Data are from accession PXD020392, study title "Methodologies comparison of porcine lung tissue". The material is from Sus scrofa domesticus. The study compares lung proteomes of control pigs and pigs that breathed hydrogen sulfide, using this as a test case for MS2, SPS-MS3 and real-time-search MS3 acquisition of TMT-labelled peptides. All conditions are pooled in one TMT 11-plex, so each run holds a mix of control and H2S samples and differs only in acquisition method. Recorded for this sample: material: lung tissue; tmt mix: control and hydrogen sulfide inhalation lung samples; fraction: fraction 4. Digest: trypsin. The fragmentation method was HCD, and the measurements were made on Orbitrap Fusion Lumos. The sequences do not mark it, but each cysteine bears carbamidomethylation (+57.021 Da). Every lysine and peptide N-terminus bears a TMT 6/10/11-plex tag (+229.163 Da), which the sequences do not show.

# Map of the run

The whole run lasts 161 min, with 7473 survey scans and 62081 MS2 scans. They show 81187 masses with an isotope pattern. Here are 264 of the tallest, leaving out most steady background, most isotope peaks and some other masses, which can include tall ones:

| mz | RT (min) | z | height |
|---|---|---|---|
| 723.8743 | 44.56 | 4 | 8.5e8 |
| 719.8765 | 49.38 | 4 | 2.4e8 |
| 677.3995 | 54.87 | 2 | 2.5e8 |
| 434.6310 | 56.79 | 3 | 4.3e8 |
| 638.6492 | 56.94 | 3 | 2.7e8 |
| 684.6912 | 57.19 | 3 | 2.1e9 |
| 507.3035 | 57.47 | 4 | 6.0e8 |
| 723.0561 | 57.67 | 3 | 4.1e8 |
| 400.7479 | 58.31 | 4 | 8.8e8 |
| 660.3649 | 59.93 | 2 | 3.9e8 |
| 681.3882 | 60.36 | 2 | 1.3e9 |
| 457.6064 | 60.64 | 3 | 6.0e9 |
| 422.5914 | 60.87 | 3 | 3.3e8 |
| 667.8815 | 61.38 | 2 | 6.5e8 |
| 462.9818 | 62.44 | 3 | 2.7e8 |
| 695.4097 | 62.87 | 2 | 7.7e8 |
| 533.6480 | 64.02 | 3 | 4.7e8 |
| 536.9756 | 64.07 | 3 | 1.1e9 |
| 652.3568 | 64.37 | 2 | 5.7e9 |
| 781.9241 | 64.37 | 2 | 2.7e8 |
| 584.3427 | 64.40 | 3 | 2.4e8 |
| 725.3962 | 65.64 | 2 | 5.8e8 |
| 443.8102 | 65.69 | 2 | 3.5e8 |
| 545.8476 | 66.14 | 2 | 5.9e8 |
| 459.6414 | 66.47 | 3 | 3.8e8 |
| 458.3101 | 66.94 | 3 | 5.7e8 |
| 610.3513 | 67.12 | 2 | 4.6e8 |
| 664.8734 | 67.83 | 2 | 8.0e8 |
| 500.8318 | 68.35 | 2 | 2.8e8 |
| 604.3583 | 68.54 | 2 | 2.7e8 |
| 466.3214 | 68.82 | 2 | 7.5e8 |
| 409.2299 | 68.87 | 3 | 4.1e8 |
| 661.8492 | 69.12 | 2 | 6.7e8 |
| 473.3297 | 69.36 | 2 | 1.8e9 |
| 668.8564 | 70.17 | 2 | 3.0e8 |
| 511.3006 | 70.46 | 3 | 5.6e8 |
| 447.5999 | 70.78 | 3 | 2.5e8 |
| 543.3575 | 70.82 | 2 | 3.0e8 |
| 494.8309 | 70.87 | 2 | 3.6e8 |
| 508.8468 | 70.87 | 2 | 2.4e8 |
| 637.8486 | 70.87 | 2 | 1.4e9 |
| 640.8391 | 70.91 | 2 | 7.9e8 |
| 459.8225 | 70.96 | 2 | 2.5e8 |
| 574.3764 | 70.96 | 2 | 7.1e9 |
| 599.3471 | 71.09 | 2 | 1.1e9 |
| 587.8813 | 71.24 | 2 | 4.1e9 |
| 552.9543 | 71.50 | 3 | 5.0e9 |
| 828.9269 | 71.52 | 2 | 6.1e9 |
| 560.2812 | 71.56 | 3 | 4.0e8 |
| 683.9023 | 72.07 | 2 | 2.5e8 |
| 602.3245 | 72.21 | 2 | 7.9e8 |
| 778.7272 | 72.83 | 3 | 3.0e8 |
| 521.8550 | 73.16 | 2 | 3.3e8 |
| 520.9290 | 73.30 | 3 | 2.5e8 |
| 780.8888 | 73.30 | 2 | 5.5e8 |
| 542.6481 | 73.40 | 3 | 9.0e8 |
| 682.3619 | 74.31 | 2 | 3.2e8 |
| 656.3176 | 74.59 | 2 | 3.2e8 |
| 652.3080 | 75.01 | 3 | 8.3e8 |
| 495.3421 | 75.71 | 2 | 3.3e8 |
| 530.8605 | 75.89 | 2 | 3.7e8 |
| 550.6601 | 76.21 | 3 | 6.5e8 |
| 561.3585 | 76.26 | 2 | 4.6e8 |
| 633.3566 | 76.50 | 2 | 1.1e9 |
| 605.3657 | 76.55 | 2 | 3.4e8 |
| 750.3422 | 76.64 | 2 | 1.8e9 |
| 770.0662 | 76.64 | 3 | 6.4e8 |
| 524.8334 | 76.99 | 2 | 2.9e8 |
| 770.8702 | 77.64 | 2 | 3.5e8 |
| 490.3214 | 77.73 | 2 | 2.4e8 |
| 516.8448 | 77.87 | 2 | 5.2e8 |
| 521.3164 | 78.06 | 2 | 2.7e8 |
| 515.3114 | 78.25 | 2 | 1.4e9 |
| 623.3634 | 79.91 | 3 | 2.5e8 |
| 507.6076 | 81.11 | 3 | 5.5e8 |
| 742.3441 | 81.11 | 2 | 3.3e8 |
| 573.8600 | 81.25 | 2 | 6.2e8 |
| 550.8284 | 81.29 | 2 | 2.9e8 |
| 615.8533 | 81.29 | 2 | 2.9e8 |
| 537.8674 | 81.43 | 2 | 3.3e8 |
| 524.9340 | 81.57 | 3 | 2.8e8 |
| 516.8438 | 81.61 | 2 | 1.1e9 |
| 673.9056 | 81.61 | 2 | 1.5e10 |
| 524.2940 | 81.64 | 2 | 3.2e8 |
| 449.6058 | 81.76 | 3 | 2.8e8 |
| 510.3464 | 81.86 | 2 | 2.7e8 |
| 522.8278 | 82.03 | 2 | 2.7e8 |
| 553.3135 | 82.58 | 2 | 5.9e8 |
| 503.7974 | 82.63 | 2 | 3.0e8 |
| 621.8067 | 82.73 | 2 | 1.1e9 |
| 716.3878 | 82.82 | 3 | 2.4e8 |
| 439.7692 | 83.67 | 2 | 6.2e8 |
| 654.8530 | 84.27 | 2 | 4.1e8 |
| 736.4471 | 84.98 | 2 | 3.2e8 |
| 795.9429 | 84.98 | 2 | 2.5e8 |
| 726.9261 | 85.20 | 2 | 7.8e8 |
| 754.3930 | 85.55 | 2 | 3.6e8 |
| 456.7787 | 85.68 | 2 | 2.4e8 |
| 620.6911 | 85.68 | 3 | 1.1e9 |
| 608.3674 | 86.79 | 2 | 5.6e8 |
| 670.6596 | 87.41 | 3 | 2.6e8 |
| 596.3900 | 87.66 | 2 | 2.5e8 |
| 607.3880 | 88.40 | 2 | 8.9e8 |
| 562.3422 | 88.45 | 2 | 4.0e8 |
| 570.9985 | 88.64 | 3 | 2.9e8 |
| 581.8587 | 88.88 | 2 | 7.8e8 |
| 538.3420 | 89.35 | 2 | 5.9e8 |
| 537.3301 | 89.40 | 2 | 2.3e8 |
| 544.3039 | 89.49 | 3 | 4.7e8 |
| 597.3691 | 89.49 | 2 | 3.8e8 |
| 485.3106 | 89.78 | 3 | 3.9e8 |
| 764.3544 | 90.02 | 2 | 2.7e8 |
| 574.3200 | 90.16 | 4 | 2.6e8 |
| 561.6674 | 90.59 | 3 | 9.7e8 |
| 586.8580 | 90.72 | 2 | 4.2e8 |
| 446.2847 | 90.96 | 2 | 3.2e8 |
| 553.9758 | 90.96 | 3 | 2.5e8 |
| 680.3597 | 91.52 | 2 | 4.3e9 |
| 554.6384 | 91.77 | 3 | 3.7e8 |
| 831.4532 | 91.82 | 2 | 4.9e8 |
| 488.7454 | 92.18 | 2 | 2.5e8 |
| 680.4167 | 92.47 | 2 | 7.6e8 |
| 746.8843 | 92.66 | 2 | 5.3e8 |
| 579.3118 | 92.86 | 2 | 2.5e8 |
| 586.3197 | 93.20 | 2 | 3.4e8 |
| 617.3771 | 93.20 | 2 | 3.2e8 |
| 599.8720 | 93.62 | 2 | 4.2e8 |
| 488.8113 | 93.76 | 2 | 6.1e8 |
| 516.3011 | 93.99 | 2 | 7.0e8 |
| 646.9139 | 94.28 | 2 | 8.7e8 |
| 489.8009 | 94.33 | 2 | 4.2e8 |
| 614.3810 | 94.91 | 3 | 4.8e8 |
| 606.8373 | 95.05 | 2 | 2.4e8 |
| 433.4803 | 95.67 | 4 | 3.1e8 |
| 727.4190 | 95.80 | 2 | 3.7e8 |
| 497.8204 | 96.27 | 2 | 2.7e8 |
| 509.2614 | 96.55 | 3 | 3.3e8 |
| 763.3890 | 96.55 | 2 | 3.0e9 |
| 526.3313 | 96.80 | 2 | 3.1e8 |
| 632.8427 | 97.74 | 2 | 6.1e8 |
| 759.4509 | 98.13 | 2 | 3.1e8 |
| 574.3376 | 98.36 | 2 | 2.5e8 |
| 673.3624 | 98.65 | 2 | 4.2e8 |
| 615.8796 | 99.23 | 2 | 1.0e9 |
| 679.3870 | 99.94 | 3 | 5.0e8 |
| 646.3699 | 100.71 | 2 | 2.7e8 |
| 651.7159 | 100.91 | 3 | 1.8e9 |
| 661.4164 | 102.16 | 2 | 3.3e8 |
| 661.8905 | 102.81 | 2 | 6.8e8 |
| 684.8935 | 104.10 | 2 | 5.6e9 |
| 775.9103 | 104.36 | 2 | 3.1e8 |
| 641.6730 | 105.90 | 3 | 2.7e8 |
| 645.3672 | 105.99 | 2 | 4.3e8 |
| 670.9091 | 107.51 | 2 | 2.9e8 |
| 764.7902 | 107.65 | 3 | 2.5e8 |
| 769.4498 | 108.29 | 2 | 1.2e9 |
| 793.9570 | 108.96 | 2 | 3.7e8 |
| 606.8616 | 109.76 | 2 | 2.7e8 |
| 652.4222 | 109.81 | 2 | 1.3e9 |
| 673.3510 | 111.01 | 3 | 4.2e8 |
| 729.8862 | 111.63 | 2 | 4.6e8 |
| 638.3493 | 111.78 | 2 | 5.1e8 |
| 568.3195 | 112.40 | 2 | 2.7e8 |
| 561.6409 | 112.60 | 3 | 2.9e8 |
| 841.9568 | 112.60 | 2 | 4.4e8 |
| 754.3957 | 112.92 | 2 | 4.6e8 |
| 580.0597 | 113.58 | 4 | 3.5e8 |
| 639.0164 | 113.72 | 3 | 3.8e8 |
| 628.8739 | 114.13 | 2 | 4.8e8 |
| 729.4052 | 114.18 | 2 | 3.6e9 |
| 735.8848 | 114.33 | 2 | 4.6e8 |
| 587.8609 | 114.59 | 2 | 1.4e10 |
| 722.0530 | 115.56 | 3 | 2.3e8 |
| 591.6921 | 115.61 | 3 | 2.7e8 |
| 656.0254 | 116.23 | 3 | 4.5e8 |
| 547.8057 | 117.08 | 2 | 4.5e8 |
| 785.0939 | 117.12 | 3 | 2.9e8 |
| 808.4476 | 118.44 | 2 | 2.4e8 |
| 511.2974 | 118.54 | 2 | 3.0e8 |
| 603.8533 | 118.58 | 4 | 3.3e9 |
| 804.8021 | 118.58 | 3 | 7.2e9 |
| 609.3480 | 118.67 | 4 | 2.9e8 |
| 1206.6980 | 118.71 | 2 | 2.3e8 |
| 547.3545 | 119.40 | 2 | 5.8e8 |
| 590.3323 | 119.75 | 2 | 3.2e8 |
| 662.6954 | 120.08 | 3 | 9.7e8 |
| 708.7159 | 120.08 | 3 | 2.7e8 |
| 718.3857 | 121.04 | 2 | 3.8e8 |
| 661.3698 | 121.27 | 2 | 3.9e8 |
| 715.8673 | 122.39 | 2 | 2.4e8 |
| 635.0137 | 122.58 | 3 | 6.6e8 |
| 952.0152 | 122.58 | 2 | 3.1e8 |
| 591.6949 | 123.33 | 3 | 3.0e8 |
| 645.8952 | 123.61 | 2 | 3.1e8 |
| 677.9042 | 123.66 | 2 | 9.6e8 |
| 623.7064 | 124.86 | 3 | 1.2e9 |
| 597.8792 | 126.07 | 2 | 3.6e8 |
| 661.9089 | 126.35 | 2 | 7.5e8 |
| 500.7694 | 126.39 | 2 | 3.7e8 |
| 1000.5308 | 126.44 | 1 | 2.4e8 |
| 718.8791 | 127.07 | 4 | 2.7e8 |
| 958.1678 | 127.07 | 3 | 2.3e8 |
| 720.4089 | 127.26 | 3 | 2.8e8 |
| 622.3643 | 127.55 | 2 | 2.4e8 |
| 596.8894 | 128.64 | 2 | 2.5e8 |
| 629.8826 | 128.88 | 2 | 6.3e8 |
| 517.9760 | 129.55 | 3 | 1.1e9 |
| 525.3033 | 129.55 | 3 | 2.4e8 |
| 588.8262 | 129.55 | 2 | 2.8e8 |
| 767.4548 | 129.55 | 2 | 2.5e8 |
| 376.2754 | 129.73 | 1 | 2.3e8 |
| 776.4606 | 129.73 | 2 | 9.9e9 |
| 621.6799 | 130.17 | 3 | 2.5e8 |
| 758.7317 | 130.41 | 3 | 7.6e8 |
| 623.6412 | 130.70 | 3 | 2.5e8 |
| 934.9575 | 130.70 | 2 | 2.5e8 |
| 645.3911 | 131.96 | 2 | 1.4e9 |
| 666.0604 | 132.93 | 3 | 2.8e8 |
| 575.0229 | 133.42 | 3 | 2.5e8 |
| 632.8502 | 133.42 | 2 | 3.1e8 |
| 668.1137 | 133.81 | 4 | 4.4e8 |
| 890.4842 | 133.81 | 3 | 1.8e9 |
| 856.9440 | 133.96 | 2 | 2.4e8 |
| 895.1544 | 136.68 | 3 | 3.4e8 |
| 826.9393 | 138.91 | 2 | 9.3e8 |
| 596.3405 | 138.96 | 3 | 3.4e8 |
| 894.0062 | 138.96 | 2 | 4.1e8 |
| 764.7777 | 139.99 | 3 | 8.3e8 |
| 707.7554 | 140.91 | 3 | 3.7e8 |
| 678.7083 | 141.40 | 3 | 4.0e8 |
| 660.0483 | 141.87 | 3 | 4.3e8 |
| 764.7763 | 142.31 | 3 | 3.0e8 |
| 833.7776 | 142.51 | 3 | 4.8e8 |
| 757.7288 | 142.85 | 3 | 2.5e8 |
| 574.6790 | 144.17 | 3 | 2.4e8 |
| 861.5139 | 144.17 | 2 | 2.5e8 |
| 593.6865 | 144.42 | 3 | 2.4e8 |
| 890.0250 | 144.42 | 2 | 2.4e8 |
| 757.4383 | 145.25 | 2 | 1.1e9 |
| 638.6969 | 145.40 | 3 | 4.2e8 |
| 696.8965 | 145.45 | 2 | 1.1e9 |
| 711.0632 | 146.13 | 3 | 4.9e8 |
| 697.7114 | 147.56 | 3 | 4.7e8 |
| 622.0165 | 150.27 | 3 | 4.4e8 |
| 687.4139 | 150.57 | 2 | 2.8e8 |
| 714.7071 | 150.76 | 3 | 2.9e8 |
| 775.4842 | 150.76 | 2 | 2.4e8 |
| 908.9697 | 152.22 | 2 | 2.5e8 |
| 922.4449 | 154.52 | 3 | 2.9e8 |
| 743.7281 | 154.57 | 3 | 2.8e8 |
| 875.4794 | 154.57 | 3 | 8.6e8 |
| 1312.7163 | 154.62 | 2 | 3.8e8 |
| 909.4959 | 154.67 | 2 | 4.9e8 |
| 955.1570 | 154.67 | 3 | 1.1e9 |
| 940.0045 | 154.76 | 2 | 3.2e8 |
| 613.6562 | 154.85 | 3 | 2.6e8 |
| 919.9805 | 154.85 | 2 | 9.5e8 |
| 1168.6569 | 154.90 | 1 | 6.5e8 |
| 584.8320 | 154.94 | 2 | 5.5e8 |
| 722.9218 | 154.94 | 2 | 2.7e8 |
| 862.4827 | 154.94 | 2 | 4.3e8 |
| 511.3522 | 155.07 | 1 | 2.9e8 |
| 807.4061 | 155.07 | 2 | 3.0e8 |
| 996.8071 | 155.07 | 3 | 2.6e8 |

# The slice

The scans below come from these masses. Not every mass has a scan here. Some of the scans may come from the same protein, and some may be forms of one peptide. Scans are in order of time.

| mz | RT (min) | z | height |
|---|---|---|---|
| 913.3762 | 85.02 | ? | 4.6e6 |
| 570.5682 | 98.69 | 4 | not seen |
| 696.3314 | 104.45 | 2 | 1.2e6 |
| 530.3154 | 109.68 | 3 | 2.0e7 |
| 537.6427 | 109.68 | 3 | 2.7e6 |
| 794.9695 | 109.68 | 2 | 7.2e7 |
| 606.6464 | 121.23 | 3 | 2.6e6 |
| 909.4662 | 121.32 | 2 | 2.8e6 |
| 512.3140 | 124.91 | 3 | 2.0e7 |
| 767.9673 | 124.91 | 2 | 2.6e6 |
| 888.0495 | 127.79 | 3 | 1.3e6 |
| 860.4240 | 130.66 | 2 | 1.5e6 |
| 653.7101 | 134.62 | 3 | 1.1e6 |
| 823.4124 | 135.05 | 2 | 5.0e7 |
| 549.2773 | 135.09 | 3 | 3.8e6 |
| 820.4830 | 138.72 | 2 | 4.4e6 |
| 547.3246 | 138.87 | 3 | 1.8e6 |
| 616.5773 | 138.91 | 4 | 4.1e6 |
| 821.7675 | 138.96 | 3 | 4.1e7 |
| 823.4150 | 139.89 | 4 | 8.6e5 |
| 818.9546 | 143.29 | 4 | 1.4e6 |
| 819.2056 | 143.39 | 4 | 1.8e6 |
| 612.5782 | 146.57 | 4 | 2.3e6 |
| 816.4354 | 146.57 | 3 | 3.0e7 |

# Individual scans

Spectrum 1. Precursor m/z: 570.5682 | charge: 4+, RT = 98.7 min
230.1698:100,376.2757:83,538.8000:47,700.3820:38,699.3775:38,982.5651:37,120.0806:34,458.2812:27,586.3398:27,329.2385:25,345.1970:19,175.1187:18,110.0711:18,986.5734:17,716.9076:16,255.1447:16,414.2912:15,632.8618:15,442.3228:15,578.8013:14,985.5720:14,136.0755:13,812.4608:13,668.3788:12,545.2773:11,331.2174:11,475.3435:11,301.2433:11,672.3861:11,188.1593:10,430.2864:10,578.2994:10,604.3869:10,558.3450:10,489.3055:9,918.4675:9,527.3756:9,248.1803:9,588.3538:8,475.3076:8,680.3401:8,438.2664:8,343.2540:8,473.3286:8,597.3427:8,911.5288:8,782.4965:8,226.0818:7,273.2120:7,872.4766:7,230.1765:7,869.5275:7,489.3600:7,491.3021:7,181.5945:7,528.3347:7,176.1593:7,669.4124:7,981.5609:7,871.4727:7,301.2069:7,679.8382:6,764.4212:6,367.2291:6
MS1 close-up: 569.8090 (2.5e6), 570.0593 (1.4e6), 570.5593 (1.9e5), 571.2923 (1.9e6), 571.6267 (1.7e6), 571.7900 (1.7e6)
First choice: DIQNFPAATDEKDK (prob. 0.99)
From: Protein diaphanous homolog 1 (A0A8D1F640)
Marked peaks: 376.28 y1 +K; 491.30 y2 +D; 489.31 y4^2+ +EK; 597.34 y6^2+ +TD; 632.86 y7^2+ +A; 668.38 y8^2+ +A; 716.91 y9^2+ +P; 345.20 b1 +D; 458.28 b2 +I; 586.34 b3 +Q; 700.38 b4 +N; 430.29 a2; 558.35 a3; 672.39 a4; 120.08 imm F; 230.17 intact tag

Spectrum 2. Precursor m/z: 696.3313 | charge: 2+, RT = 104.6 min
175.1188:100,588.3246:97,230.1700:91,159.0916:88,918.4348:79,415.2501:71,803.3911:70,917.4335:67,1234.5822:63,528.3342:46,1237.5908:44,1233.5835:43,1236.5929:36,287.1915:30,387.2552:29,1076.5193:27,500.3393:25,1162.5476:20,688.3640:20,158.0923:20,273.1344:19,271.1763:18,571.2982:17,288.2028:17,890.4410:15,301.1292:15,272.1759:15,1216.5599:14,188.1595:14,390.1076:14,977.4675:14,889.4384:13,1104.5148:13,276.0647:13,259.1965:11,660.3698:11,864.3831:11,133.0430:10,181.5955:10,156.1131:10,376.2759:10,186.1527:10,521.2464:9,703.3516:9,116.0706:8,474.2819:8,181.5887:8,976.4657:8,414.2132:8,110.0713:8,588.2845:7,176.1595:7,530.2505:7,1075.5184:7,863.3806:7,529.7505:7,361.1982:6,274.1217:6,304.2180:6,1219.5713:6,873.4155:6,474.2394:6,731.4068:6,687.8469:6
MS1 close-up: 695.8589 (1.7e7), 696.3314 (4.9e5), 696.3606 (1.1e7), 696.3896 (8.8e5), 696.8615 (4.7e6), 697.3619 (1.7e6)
First choice: EDNWQEWR (prob. 0.25)
From: G kinase anchoring protein 1 (GKAP1, A0A287AUL5), if the peptide is right
Marked peaks: 175.12 y1 +R; 361.20 y2 +W; 474.24 b2 +ED; 588.28 b3 +N; 158.09 y1-NH3; 159.09 imm W; 230.17 intact tag
Looks chimeric with: GQLCDNWIR, charge 2, m/z 695.86; its peaks: 288.20 y2; 415.25 b2; 474.28 y3; 528.33 b3; 588.32 y4; 688.36 b4; 703.35 y5; 803.39 b5; 863.38 y6; 917.43 b6; 976.47 y7

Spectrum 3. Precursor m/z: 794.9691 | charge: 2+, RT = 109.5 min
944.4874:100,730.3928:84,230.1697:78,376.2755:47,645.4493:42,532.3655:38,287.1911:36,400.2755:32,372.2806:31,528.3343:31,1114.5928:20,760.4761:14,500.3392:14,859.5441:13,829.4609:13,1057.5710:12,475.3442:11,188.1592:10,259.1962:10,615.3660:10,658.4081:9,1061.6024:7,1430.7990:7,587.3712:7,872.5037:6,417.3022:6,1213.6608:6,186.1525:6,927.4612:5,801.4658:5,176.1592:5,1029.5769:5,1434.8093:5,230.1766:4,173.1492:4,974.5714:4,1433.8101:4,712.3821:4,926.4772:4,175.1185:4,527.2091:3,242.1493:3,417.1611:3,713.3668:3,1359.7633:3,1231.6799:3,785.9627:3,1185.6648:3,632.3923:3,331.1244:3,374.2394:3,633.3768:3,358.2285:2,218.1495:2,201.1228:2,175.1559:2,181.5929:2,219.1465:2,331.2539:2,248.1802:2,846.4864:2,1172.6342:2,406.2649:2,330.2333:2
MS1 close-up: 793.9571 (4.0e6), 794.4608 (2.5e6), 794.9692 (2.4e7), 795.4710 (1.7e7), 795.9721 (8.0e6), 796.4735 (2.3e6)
First choice: GLQSDVDIGVK (prob. 0.99)
From: Calponin-2 (CNN2, Q08094)
Marked peaks: 376.28 y1 +K; 475.34 y2 +V; 532.37 y3 +G; 645.45 y4 +I; 760.48 y5 +D; 859.54 y6 +V; 974.57 y7 +D; 1061.60 y8 +S; 287.19 b1 +G; 400.28 b2 +L; 528.33 b3 +Q; 615.37 b4 +S; 730.39 b5 +D; 829.46 b6 +V; 944.49 b7 +D; 1057.57 b8 +I; 1114.59 b9 +G; 1213.66 b10 +V; 1172.63 y9-NH3; 712.38 b5-H2O; 713.37 b5-NH3; 926.48 b7-H2O; 927.46 b7-NH3; 259.20 a1; 372.28 a2; 500.34 a3; 587.37 a4; 801.47 a6; 1029.58 a8; 1185.66 a10; 785.96 precursor-H2O^2+; 242.15 int LQ; 331.12 int QSD; 417.16 int SDVD; 230.17 intact tag

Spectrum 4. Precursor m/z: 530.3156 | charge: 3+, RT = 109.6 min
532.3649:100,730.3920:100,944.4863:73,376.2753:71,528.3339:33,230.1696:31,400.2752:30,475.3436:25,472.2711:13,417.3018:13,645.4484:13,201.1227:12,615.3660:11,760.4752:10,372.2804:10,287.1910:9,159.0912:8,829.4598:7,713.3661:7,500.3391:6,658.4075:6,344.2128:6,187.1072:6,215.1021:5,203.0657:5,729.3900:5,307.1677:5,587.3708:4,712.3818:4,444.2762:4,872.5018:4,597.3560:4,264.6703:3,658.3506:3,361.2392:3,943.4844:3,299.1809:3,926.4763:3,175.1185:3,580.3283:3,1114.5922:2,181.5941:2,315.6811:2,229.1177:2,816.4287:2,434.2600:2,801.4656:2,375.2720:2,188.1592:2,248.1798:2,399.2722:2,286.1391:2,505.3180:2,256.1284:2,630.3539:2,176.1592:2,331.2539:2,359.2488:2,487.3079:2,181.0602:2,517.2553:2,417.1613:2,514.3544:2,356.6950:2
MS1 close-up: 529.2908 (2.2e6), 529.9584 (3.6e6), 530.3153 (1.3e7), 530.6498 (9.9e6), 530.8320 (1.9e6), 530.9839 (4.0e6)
Same neutral mass as scan 3, at another charge and at about the same time. Recurring here: scan 3's b6, b7, b9, y1, y2, y3, y4 and y5.
First choice: GLQSDVDIGVK (prob. 0.99)
From: Calponin-2 (CNN2, Q08094)
Marked peaks: 376.28 y1 +K; 475.34 y2 +V; 532.36 y3 +G; 645.45 y4 +I; 760.48 y5 +D; 287.19 b1 +G; 400.28 b2 +L; 528.33 b3 +Q; 615.37 b4 +S; 730.39 b5 +D; 829.46 b6 +V; 944.49 b7 +D; 1114.59 b9 +IG; 359.25 y1-NH3; 514.35 y3-H2O; 597.36 b4-H2O; 712.38 b5-H2O; 713.37 b5-NH3; 926.48 b7-H2O; 372.28 a2; 500.34 a3; 587.37 a4; 801.47 a6; 187.11 int DV-CO; 201.12 int DI-CO; 203.07 int SD; 215.10 int DV; 229.12 int DI; 286.14 int DIG; 417.16 int SDVD; 230.17 intact tag

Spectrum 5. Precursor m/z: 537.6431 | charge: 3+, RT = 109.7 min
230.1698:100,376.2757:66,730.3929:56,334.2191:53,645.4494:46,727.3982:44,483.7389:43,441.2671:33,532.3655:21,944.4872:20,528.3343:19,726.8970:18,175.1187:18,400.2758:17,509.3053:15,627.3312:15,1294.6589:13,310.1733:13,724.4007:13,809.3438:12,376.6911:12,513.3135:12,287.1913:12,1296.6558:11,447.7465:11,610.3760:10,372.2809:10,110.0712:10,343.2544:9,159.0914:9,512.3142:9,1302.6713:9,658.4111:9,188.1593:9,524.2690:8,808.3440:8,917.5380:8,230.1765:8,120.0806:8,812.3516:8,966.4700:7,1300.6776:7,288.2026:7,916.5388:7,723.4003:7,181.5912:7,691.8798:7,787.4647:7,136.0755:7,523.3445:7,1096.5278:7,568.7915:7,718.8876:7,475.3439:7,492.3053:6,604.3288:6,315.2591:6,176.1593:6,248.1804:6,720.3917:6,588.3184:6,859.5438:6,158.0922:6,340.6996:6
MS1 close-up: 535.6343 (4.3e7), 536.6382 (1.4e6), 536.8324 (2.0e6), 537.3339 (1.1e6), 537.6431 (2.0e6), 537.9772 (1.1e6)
Compared with scan 4, the neutral mass is about 21.98 Da heavier. The peaks in common include that scan's b1, b2, b3, b5, y1, y2, y3 and y4. Shifted by that mass: that scan's b7 to 966.47.
First choice: GLQSDVDIGVK plus a sodium ion in place of a proton (+21.982 Da), site not determined (prob. 0.90)
From: Calponin-2 (CNN2, Q08094)
Marked peaks: 376.28 y1 +K; 475.34 y2 +V; 532.37 y3 +G; 645.45 y4 +I; 441.27 y6^2+ +VD[+21.9819]; 287.19 b1 +G; 400.28 b2 +L; 528.33 b3 +Q; 730.39 b5 +SD; 966.47 b7 +VD[+21.9819]; 372.28 a2; 230.17 intact tag

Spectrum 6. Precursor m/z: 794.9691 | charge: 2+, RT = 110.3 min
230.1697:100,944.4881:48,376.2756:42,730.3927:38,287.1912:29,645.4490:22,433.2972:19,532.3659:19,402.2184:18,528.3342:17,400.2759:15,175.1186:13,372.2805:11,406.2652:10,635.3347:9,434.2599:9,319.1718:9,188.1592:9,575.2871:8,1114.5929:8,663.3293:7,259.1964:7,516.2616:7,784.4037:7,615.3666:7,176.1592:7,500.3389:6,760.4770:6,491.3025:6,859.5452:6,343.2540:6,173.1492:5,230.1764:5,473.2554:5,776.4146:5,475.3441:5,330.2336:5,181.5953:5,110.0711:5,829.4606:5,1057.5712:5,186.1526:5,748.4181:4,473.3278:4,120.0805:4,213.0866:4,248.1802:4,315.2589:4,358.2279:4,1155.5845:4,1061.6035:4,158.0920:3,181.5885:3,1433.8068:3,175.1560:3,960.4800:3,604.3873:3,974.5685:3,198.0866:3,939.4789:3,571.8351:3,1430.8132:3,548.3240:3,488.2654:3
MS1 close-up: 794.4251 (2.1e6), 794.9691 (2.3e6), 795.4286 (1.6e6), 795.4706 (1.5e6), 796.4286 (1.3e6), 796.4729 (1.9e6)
Same precursor as scan 3. The peaks in common include scan 3's y1, y2, y3, y4, y5, y6, y7 and y8.
First choice: GLQSDVDIGVK (prob. 0.99)
From: Calponin-2 (CNN2, Q08094)
Marked peaks: 376.28 y1 +K; 475.34 y2 +V; 532.37 y3 +G; 645.45 y4 +I; 760.48 y5 +D; 859.55 y6 +V; 974.57 y7 +D; 1061.60 y8 +S; 287.19 b1 +G; 400.28 b2 +L; 528.33 b3 +Q; 615.37 b4 +S; 730.39 b5 +D; 829.46 b6 +V; 944.49 b7 +D; 1057.57 b8 +I; 1114.59 b9 +G; 259.20 a1; 372.28 a2; 500.34 a3; 230.17 intact tag

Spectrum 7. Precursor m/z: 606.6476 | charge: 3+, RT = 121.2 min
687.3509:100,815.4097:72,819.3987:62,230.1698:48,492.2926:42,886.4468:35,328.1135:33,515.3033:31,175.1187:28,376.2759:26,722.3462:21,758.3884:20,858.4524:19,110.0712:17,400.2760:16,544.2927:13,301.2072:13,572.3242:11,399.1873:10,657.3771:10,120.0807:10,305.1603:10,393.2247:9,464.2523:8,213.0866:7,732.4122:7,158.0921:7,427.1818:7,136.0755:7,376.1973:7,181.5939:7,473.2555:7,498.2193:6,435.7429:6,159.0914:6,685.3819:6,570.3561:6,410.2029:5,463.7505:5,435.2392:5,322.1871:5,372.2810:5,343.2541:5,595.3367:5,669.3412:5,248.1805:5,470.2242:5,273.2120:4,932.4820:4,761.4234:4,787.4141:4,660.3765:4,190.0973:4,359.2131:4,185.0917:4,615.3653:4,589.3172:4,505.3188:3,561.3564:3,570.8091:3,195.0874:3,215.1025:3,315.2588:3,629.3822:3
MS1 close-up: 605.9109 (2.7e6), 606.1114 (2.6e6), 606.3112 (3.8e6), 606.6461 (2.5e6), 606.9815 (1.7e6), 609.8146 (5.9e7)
First choice: AVDGDAGALPDDVAFR (prob. 0.99)
From: Acyl-coenzyme A diphosphatase NUDT19 (A0A8D1BW42)
Marked peaks: 175.12 y1 +R; 322.19 y2 +F; 393.22 y3 +A; 492.29 y4 +V; 722.35 y6 +DD; 819.40 y7 +P; 410.20 y7^2+; 932.48 y8 +L; 301.21 b1 +A; 400.28 b2 +V; 515.30 b3 +D; 572.32 b4 +G; 687.35 b5 +D; 758.39 b6 +A; 815.41 b7 +G; 886.45 b8 +A; 158.09 y1-NH3; 305.16 y2-NH3; 376.20 y3-NH3; 669.34 b5-H2O; 273.21 a1; 372.28 a2; 787.41 a7; 858.45 a8; 185.09 int PD-CO; 213.09 int PD; 215.10 int VD; 328.11 int PDD; 427.18 int PDDV; 498.22 int PDDVA; 120.08 imm F; 230.17 intact tag

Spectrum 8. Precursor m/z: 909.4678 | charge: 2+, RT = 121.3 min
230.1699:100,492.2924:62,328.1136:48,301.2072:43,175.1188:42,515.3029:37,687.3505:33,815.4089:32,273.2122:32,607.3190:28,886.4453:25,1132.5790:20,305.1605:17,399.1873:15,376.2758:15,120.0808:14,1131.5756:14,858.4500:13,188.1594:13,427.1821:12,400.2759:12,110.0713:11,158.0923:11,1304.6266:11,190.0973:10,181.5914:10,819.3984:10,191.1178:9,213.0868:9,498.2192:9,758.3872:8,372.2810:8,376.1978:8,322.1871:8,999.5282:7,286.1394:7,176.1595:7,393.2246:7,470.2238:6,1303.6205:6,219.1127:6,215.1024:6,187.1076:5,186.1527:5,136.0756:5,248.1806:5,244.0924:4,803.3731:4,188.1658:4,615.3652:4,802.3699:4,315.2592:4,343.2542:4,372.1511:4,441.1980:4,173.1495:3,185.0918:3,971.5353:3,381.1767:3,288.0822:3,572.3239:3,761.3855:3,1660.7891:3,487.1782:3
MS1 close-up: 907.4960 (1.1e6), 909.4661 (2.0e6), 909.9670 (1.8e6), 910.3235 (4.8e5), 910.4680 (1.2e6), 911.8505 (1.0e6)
Same neutral mass as scan 7, at another charge and at about the same time. Shared peaks include scan 7's b6, b7, b8, y1, y2, y3, y4 and y7.
First choice: AVDGDAGALPDDVAFR (prob. 0.99)
From: Acyl-coenzyme A diphosphatase NUDT19 (A0A8D1BW42)
Marked peaks: 175.12 y1 +R; 322.19 y2 +F; 393.22 y3 +A; 492.29 y4 +V; 607.32 y5 +D; 819.40 y7 +PD; 1131.58 y11; 1303.62 y13 +GD; 301.21 b1 +A; 400.28 b2 +V; 515.30 b3 +D; 572.32 b4 +G; 687.35 b5 +D; 758.39 b6 +A; 815.41 b7 +G; 886.45 b8 +A; 999.53 b9 +L; 158.09 y1-NH3; 305.16 y2-NH3; 376.20 y3-NH3; 802.37 y7-NH3; 273.21 a1; 372.28 a2; 858.45 a8; 971.54 a9; 185.09 int PD-CO; 187.11 int VD-CO; 191.12 int AF-CO; 213.09 int PD; 215.10 int VD; 219.11 int AF; 244.09 int GDA; 286.14 int DVA; 288.08 int DGD; 328.11 int PDD; 427.18 int PDDV; 441.20 int LPDD; 498.22 int PDDVA; 120.08 imm F; 230.17 intact tag

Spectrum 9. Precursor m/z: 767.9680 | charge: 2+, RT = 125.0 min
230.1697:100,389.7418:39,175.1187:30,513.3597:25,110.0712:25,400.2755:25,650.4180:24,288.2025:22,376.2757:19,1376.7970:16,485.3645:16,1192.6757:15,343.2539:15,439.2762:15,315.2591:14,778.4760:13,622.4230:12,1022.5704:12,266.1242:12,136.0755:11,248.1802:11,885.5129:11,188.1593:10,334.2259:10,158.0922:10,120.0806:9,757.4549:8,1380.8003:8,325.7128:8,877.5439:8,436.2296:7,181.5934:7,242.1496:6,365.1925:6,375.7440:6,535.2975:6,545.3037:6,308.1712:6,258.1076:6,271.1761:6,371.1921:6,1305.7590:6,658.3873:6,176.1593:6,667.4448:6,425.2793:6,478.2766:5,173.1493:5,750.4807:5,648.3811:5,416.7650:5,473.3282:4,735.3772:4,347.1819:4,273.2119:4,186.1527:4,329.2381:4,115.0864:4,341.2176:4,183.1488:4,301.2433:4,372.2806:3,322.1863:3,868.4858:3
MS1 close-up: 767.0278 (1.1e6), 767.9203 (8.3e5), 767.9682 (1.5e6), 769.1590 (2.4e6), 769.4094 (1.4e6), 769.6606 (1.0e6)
First choice: LGLHQVLQELR (prob. 0.99)
From: Protein diaphanous homolog 1 (A0A8D1F640)
Marked peaks: 175.12 y1 +R; 288.20 y2 +L; 545.30 y4 +QE; 658.39 y5 +L; 757.45 y6 +V; 885.51 y7 +Q; 1022.57 y8 +H; 1192.68 y10 +GL; 343.25 b1 +L; 400.28 b2 +G; 513.36 b3 +L; 650.42 b4 +H; 778.48 b5 +Q; 389.74 b5^2+; 877.54 b6 +V; 439.28 b6^2+; 158.09 y1-NH3; 271.18 y2-NH3; 868.49 y7-NH3; 315.26 a1; 372.28 a2; 485.36 a3; 622.42 a4; 750.48 a5; 242.15 int LQ; 258.11 int QE; 266.12 int HQ; 308.17 int GLH; 341.22 int QVL; 365.19 int HQV; 371.19 int LQE; 436.23 int GLHQ; 478.28 int LHQV; 110.07 imm H; 230.17 intact tag

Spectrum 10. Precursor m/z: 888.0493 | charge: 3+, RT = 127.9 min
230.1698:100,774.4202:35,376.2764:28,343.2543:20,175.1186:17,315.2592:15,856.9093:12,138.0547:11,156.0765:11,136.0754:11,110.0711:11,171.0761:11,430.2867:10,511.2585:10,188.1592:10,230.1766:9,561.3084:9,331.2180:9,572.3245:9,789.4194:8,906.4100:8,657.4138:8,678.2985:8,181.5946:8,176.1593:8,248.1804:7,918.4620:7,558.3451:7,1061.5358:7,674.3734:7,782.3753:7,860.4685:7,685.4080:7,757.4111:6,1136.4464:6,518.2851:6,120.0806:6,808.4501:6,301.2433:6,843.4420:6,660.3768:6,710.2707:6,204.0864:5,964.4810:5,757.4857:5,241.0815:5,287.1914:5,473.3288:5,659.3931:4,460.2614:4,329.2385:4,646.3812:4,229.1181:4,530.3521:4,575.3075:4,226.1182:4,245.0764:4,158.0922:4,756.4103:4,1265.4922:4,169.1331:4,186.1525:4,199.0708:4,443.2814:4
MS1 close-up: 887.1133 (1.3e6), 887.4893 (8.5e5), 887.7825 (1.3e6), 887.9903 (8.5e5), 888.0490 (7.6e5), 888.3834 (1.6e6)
First choice: no peptide assigned

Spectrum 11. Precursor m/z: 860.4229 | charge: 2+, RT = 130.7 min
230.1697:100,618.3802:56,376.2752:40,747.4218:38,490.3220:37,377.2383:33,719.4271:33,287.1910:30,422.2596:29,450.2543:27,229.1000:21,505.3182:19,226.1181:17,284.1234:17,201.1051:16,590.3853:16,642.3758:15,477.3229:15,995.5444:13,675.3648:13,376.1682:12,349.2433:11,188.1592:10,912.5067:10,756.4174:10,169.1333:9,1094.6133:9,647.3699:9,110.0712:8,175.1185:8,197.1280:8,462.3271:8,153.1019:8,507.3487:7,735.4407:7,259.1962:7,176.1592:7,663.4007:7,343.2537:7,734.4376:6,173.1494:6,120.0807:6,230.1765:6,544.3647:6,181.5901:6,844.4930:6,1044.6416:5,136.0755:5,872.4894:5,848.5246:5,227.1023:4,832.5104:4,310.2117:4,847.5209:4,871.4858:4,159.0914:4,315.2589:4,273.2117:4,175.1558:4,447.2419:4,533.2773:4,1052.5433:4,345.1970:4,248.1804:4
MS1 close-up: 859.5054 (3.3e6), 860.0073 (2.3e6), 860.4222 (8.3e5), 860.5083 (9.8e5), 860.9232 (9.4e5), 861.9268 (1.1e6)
First choice: unassigned
Part of the spectrum fits: GYPQPVIAWTK, charge 2, m/z 859.51; its peaks: 376.28 y1; 450.25 b2; 477.32 y2; 663.40 y3; 675.36 b4; 734.44 y4; 847.52 y5; 871.49 b6

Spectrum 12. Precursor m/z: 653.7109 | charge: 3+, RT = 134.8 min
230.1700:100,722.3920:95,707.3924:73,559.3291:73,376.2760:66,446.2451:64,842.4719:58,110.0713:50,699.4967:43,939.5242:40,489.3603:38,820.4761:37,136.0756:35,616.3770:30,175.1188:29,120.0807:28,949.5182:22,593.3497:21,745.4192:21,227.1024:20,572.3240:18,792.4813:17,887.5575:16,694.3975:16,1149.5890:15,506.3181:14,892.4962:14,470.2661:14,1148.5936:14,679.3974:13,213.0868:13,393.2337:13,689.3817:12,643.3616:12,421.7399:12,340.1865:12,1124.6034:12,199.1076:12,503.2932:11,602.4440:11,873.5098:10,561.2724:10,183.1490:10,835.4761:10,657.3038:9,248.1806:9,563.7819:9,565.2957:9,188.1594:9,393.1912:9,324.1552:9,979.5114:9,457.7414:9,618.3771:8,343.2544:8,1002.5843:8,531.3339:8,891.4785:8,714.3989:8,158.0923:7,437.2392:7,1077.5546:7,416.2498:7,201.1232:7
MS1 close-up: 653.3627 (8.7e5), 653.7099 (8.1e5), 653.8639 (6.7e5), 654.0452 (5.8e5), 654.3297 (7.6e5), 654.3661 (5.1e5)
First choice: YLSNLHN[+0.9840]GMPLLK (prob. 0.99)
From: Lipopolysaccharide-responsive and beige-like anchor protein (LRBA, A0A0B8RTI4)
Marked peaks: 376.28 y1 +K; 489.36 y2 +L; 602.44 y3 +L; 699.50 y4 +P; 887.56 y6 +GM; 1002.58 y7 +N[+0.9840]; 393.23 b1 +Y; 506.32 b2 +L; 593.35 b3 +S; 707.39 b4 +N; 820.48 b5 +L; 565.30 b8^2+ +HN[+0.9840]G; 689.38 b4-H2O; 939.52 b6-H2O; 470.27 b6-H2O^2+; 679.40 a4; 792.48 a5; 110.07 imm H; 136.08 imm Y; 230.17 intact tag

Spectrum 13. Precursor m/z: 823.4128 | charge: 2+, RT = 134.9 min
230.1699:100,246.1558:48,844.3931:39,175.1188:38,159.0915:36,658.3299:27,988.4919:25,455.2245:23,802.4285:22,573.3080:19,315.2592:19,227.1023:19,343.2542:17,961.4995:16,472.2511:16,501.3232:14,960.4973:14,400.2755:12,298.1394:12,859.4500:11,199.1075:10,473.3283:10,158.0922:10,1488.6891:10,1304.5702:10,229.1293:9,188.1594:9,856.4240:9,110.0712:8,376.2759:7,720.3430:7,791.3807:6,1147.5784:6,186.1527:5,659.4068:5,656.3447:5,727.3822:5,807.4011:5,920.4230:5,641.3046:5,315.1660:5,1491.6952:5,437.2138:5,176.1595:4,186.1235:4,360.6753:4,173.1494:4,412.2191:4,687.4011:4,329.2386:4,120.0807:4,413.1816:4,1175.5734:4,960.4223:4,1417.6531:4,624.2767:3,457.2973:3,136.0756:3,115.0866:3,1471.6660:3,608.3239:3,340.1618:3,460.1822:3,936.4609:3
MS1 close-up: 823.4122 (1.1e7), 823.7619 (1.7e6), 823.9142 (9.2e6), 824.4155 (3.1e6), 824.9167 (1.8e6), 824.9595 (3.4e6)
First choice: LGTWDGEWPEAR (prob. 0.99)
From: IgG receptor FcRn large subunit p51 (FCGRT, A0A4X1VYT4)
Marked peaks: 175.12 y1 +R; 246.16 y2 +A; 472.25 y4 +PE; 658.33 y5 +W; 844.39 y7 +GE; 343.25 b1 +L; 400.28 b2 +G; 501.32 b3 +T; 687.40 b4 +W; 802.43 b5 +D; 859.45 b6 +G; 988.49 b7 +E; 158.09 y1-NH3; 229.13 y2-NH3; 455.22 y4-NH3; 641.30 y5-NH3; 315.26 a1; 473.33 a3; 659.41 a4; 960.50 a7; 199.11 int PE-CO; 227.10 int PE; 298.14 int PEA; 413.18 int EWP; 460.18 int GTWD; 159.09 imm W; 230.17 intact tag; 961.50 a7 isotope

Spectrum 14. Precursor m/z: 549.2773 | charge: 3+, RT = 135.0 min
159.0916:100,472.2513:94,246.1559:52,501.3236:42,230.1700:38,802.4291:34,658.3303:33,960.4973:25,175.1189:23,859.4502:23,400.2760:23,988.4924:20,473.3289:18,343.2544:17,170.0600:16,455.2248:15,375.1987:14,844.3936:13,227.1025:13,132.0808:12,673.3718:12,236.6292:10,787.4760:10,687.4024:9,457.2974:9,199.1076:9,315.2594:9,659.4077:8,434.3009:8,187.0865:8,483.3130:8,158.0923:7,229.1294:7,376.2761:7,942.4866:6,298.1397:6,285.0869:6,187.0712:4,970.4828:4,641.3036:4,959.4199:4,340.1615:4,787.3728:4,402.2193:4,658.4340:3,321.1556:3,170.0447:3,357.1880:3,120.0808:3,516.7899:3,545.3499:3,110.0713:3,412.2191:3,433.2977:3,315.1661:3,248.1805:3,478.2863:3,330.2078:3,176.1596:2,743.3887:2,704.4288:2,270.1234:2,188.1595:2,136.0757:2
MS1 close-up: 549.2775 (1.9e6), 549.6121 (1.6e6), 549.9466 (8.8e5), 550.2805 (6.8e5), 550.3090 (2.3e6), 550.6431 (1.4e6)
The same neutral mass as scan 13, at another charge and at about the same time. Recurring here: scan 13's b5, b6, b7, y1, y2, y4, y5 and y7.
First choice: LGTWDGEWPEAR (prob. 0.99)
From: IgG receptor FcRn large subunit p51 (FCGRT, A0A4X1VYT4)
Marked peaks: 175.12 y1 +R; 246.16 y2 +A; 375.20 y3 +E; 472.25 y4 +P; 236.63 y4^2+; 658.33 y5 +W; 787.37 y6 +E; 844.39 y7 +G; 959.42 y8 +D; 343.25 b1 +L; 400.28 b2 +G; 501.32 b3 +T; 687.40 b4 +W; 802.43 b5 +D; 859.45 b6 +G; 988.49 b7 +E; 158.09 y1-NH3; 229.13 y2-NH3; 357.19 y3-H2O; 455.22 y4-NH3; 641.30 y5-NH3; 321.16 y5-NH3^2+; 483.31 b3-H2O; 970.48 b7-H2O; 315.26 a1; 473.33 a3; 659.41 a4; 960.50 a7; 187.07 int GE; 199.11 int PE-CO; 227.10 int PE; 298.14 int PEA; 159.09 imm W; 230.17 intact tag

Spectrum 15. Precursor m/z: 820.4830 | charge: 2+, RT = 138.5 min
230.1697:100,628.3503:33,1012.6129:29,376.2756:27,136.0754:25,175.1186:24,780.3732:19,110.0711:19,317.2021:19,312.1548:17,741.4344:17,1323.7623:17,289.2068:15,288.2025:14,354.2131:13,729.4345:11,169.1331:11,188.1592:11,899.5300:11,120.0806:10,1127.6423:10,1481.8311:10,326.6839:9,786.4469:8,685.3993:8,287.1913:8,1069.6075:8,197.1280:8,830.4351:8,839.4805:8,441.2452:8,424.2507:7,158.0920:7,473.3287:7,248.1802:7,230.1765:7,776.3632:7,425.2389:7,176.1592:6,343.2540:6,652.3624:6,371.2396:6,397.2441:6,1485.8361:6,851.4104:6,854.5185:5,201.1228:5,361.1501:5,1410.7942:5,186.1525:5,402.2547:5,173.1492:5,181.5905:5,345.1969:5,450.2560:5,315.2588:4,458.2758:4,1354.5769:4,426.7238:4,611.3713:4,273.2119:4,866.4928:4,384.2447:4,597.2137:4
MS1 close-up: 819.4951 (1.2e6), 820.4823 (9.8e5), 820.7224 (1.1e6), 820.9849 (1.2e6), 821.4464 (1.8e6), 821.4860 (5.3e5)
First choice: SPVDIITGGISPVR (prob. 0.99)
From: Lipopolysaccharide-responsive and beige-like anchor protein (LRBA, A0A0B8RTI4)
Marked peaks: 175.12 y1 +R; 371.24 y3 +PV; 458.28 y4 +S; 685.40 y7 +GGI; 786.45 y8 +T; 899.53 y9 +I; 1012.61 y10 +I; 1127.64 y11 +D; 1323.76 y13 +PV; 317.20 b1 +S; 628.35 b4 +PVD; 741.43 b5 +I; 854.52 b6 +I; 1069.61 b9 +TGG; 158.09 y1-NH3; 354.21 y3-NH3; 441.25 y4-NH3; 289.21 a1; 312.15 int PVD; 397.24 int ISPV; 425.24 int PVDI; 230.17 intact tag

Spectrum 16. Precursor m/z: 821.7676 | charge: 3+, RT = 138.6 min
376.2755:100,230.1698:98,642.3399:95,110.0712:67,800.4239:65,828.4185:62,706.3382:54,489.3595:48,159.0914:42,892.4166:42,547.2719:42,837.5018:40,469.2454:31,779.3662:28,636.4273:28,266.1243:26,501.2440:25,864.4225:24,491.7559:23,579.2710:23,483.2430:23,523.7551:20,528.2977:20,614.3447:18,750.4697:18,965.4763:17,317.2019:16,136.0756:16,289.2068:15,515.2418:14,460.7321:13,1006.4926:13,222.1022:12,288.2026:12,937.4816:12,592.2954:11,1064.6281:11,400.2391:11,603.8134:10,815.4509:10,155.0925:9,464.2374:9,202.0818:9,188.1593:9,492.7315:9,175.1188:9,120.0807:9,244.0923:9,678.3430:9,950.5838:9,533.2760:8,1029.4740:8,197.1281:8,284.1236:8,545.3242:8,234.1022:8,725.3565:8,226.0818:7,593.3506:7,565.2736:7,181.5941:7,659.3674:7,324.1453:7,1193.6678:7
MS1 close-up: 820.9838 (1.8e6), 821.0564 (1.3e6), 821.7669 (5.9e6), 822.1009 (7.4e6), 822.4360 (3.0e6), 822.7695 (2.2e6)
First choice: SM[+15.9949]QNWHQLENLSNFIK (prob. 0.99)
From: Calponin-2 (CNN2, Q08094)
Marked peaks: 376.28 y1 +K; 489.36 y2 +I; 636.43 y3 +F; 750.47 y4 +N; 837.50 y5 +S; 950.58 y6 +L; 1064.63 y7 +N; 1193.67 y8 +E; 317.20 b1 +S; 464.24 b2 +M[+15.9949]; 592.30 b3 +Q; 706.34 b4 +N; 892.42 b5 +W; 1029.47 b6 +H; 515.24 b6^2+; 579.27 b7^2+ +Q; 400.24 b2-CH4SO; 528.30 b3-CH4SO; 642.34 b4-CH4SO; 828.42 b5-CH4SO; 965.48 b6-CH4SO; 289.21 a1; 678.34 a4; 864.42 a5; 110.07 imm H; 120.08 imm F; 159.09 imm W; 230.17 intact tag

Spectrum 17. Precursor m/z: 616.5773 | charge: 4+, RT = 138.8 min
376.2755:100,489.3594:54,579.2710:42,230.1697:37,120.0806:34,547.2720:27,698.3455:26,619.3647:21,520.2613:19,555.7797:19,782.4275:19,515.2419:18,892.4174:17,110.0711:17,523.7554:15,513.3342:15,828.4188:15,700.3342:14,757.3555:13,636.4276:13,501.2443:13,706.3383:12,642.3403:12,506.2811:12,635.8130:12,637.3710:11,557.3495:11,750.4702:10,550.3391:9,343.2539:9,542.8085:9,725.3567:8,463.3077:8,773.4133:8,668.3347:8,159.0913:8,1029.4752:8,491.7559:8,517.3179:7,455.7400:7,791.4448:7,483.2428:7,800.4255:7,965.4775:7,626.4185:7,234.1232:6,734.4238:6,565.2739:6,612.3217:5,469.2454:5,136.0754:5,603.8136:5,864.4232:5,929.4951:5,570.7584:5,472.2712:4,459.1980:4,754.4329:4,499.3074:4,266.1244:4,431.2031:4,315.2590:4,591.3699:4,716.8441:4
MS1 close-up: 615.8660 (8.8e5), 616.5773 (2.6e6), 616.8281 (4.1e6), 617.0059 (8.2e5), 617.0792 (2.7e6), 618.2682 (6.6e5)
The same neutral mass as scan 16, at another charge and at about the same time. Shared peaks include scan 16's b5, b6, b6^2+, b7^2+, y1, y2, y3 and y4.
First choice: SM[+15.9949]QNWHQLENLSNFIK (prob. 0.99)
From: Calponin-2 (CNN2, Q08094)
Marked peaks: 376.28 y1 +K; 489.36 y2 +I; 636.43 y3 +F; 750.47 y4 +N; 706.34 b4; 892.42 b5 +W; 1029.48 b6 +H; 515.24 b6^2+; 579.27 b7^2+ +Q; 635.81 b8^2+ +L; 700.33 b9^2+ +E; 757.36 b10^2+ +N; 642.34 b4-CH4SO; 828.42 b5-CH4SO; 965.48 b6-CH4SO; 570.76 b7-NH3^2+; 864.42 a5; 612.32 precursor-NH3^4+; 266.12 int HQ; 110.07 imm H; 120.08 imm F; 159.09 imm W; 230.17 intact tag

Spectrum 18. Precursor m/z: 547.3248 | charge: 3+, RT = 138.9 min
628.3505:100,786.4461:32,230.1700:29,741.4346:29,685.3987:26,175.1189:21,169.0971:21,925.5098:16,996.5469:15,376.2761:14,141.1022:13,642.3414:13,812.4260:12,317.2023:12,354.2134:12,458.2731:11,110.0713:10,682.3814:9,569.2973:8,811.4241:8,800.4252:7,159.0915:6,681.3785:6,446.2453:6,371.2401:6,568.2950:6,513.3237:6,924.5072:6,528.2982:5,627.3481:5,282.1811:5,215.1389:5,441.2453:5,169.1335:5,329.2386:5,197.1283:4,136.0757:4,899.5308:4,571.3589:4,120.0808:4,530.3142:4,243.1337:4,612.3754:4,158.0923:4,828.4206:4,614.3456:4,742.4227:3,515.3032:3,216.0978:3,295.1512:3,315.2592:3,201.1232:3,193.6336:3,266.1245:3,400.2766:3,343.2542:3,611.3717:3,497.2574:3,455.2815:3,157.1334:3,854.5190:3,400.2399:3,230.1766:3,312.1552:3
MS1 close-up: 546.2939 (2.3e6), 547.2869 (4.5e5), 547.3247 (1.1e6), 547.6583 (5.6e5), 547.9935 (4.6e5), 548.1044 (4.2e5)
Same neutral mass as scan 15, in a different charge state and at about the same time. Shared peaks include that scan's b5, b6, y1, y3, y4, y7, y8 and y9.
First choice: SPVDIITGGISPVR (prob. 0.99)
From: Lipopolysaccharide-responsive and beige-like anchor protein (LRBA, A0A0B8RTI4)
Marked peaks: 175.12 y1 +R; 371.24 y3 +PV; 458.27 y4 +S; 571.36 y5 +I; 685.40 y7 +GG; 786.45 y8 +T; 899.53 y9 +I; 317.20 b1 +S; 513.32 b3 +PV; 628.35 b4 +D; 741.43 b5 +I; 854.52 b6 +I; 158.09 y1-NH3; 354.21 y3-NH3; 441.25 y4-NH3; 169.13 int PV-CO; 197.13 int PV; 201.12 int IS; 215.14 int IT; 216.10 int TGG; 312.16 int PVD; 230.17 intact tag

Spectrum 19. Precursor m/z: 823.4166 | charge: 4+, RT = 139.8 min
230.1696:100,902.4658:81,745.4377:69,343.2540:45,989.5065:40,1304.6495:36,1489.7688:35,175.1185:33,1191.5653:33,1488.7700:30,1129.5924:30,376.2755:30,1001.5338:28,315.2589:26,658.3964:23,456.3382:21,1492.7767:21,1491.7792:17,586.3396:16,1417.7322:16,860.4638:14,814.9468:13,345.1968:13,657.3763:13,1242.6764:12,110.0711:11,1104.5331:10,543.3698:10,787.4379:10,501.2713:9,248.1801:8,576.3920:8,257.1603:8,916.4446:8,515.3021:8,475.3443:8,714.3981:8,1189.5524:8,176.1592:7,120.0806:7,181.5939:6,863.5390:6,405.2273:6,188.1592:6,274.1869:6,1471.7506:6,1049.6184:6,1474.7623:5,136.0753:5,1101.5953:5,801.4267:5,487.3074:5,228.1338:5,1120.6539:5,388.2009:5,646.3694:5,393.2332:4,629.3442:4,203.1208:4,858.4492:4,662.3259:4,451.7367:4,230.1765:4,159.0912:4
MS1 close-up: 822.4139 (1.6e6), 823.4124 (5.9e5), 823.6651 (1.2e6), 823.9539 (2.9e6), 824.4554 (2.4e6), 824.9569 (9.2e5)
First choice: N[+0.9840]GLAAGSGESDIGPNGDGSFHAWSSLTVK (prob. 0.99)
From: IgG receptor FcRn large subunit p51 (FCGRT, A0A4X1VYT4)
Marked peaks: 376.28 y1 +K; 475.34 y2 +V; 576.39 y3 +T; 863.54 y6 +SSL; 1049.62 y7 +W; 1120.65 y8 +A; 345.20 b1 +N[+0.9840]; 515.30 b3 +GL; 586.34 b4 +A; 657.38 b5 +A; 714.40 b6 +G; 801.43 b7 +S; 858.45 b8 +G; 1189.55 b11 +ESD; 487.31 a3; 110.07 imm H; 120.08 imm F; 159.09 imm W; 230.17 intact tag

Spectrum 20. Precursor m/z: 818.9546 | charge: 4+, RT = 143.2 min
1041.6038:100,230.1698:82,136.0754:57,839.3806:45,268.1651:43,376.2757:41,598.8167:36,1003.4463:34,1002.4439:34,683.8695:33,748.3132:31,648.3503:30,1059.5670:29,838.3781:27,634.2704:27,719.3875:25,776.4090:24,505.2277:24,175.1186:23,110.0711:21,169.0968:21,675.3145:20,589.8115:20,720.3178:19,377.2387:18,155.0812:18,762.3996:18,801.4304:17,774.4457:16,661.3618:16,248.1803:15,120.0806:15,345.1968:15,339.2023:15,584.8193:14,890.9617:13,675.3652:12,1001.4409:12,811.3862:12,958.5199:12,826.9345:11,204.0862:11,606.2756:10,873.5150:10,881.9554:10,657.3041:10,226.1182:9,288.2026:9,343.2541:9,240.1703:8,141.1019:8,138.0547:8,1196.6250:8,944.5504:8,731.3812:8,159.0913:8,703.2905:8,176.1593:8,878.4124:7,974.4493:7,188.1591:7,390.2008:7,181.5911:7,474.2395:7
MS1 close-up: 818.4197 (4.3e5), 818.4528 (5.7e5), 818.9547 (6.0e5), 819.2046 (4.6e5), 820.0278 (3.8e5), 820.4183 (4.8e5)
First choice: FPSNSPVTHVAANTQPGLAIPAVITVTANR (prob. 0.99)
From: Lipopolysaccharide-responsive and beige-like anchor protein (LRBA, A0A0B8RTI4)
Marked peaks: 175.12 y1 +R; 661.36 y6; 774.45 y7 +I; 873.52 y8 +V; 944.55 y9 +A; 1041.60 y10 +P; 377.24 b1 +F; 675.37 b4 +PSN; 762.40 b5 +S; 958.52 b7 +PV; 1059.57 b8 +T; 1196.63 b9 +H; 598.82 b9^2+; 648.35 b10^2+ +V; 683.87 b11^2+ +A; 719.39 b12^2+ +A; 776.41 b13^2+ +N; 826.93 b14^2+ +T; 890.96 b15^2+ +Q; 589.81 b9-H2O^2+; 881.96 b15-H2O^2+; 268.17 int PGL; 339.20 int PGLA; 110.07 imm H; 120.08 imm F; 230.17 intact tag

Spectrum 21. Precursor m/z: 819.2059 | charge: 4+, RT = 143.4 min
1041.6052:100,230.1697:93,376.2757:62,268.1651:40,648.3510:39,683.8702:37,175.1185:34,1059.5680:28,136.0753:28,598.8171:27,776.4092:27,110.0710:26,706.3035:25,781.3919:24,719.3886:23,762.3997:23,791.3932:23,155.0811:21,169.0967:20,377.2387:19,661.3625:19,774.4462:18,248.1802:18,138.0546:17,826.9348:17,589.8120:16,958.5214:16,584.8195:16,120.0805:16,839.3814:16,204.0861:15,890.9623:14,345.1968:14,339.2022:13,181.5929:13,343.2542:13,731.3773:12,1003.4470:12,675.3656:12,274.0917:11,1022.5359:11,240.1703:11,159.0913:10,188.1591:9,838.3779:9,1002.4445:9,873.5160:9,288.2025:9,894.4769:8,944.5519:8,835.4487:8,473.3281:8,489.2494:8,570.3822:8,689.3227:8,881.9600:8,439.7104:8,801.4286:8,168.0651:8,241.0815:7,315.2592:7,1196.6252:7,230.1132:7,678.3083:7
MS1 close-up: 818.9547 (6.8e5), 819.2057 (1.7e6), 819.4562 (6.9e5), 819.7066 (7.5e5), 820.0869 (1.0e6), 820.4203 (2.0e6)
First choice: FPSNSPVTHVAANTQPGLAIPAVITVTANR at M+1 (prob. 0.99)
From: Lipopolysaccharide-responsive and beige-like anchor protein (LRBA, A0A0B8RTI4)
Marked peaks: 175.12 y1 +R; 661.36 y6; 774.45 y7 +I; 873.52 y8 +V; 944.55 y9 +A; 1041.61 y10 +P; 377.24 b1 +F; 675.37 b4 +PSN; 762.40 b5 +S; 958.52 b7 +PV; 1059.57 b8 +T; 1196.63 b9 +H; 598.82 b9^2+; 648.35 b10^2+ +V; 683.87 b11^2+ +A; 719.39 b12^2+ +A; 776.41 b13^2+ +N; 826.93 b14^2+ +T; 890.96 b15^2+ +Q; 589.81 b9-H2O^2+; 881.96 b15-H2O^2+; 155.08 int PG; 169.10 int PA; 230.11 int TQ; 268.17 int PGL; 339.20 int PGLA; 110.07 imm H; 120.08 imm F; 230.17 intact tag

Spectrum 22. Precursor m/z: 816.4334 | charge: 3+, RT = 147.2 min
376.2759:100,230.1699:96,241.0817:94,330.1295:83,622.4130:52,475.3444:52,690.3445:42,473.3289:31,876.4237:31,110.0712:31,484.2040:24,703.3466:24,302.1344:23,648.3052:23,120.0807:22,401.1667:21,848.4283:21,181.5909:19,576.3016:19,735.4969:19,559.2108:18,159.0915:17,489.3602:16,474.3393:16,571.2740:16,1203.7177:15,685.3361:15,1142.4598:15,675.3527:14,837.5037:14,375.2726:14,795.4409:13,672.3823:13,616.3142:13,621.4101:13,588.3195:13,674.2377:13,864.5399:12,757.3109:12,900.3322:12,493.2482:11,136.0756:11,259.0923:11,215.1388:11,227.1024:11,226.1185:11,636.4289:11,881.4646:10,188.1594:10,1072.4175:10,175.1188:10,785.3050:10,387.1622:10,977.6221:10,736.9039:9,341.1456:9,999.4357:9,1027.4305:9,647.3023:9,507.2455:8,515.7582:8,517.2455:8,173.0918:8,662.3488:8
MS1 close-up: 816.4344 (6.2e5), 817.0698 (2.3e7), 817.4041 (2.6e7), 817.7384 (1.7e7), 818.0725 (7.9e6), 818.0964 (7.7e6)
Compared with scan 17, this peptide measures about 16.00 Da lighter. The peaks in common include scan 17's y1, y2 and y3. Moved by the same mass, divided by the ion's charge: scan 17's b4 to 690.34, b5 to 876.42, b6^2+ to 507.25, b7^2+ to 571.27.
First choice: SMQNWHQLENLSNFIK (prob. 0.99)
From: Calponin-2 (CNN2, Q08094)
Marked peaks: 376.28 y1 +K; 489.36 y2 +I; 636.43 y3 +F; 837.50 y5 +SN; 576.30 b3 +SMQ; 690.34 b4 +N; 876.42 b5 +W; 507.25 b6^2+ +H; 571.27 b7^2+ +Q; 662.35 a4; 848.43 a5; 110.07 imm H; 120.08 imm F; 159.09 imm W; 230.17 intact tag

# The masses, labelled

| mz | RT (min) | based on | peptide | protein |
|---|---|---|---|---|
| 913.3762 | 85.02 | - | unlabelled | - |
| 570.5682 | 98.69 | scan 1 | DIQNFPAATDEKDK | Protein diaphanous homolog 1 (A0A8D1F640) |
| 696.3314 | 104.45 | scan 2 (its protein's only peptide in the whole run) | EDNWQEWR (only a guess) | GKAP1, if the peptide is right (rests on one peptide) |
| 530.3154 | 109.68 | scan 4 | GLQSDVDIGVK | CNN2 |
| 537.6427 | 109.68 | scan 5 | GLQSDVDIGVK and a sodium ion in place of a proton (+21.982 Da), position not fixed by the fragments | CNN2 |
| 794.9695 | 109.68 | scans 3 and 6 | GLQSDVDIGVK | CNN2 |
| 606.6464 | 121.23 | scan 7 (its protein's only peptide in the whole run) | AVDGDAGALPDDVAFR | Acyl-coenzyme A diphosphatase NUDT19 (A0A8D1BW42) (rests on one peptide) |
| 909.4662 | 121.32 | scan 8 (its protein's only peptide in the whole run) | AVDGDAGALPDDVAFR | Acyl-coenzyme A diphosphatase NUDT19 (A0A8D1BW42) (rests on one peptide) |
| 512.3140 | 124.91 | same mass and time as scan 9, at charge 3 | LGLHQVLQELR | Protein diaphanous homolog 1 (A0A8D1F640) |
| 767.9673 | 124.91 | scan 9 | LGLHQVLQELR | Protein diaphanous homolog 1 (A0A8D1F640) |
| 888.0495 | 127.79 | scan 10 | unlabelled | - |
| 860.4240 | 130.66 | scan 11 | unlabelled | - |
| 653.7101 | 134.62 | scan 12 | YLSNLHN[+0.9840]GMPLLK | LRBA |
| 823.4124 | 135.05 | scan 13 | LGTWDGEWPEAR | FCGRT |
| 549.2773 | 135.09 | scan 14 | LGTWDGEWPEAR | FCGRT |
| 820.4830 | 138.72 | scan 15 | SPVDIITGGISPVR | LRBA |
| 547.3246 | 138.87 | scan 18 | SPVDIITGGISPVR | LRBA |
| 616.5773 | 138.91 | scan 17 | SM[+15.9949]QNWHQLENLSNFIK | CNN2 |
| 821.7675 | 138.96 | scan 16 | SM[+15.9949]QNWHQLENLSNFIK | CNN2 |
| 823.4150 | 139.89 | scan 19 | N[+0.9840]GLAAGSGESDIGPNGDGSFHAWSSLTVK | FCGRT |
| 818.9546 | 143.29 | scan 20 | FPSNSPVTHVAANTQPGLAIPAVITVTANR | LRBA |
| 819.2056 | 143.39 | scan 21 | FPSNSPVTHVAANTQPGLAIPAVITVTANR at M+1 | LRBA |
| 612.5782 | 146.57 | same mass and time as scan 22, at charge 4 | SMQNWHQLENLSNFIK | CNN2 |
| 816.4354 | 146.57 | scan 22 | SMQNWHQLENLSNFIK | CNN2 |

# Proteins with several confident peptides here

- Scans 1 and 9: 2 peptides of Protein diaphanous homolog 1 (A0A8D1F640). These scans cover residues 332-342 and 1071-1084 of its 1326 residues.
- Scans 3, 4, 5, 6, 16, 17 and 22: 2 peptides of Calponin-2 (CNN2, Q08094). These scans cover residues 78-93 and 135-145 of its 296 residues.
- Scans 12, 15, 18, 20 and 21: 3 peptides of Lipopolysaccharide-responsive and beige-like anchor protein (LRBA, A0A0B8RTI4). These scans cover residues 554-566, 1489-1502 and 2506-2535 of its 2855 residues.
- Scans 13, 14 and 19: 2 peptides of IgG receptor FcRn large subunit p51 (FCGRT, A0A4X1VYT4). These scans cover residues 225-236 and 317-345 of its 434 residues.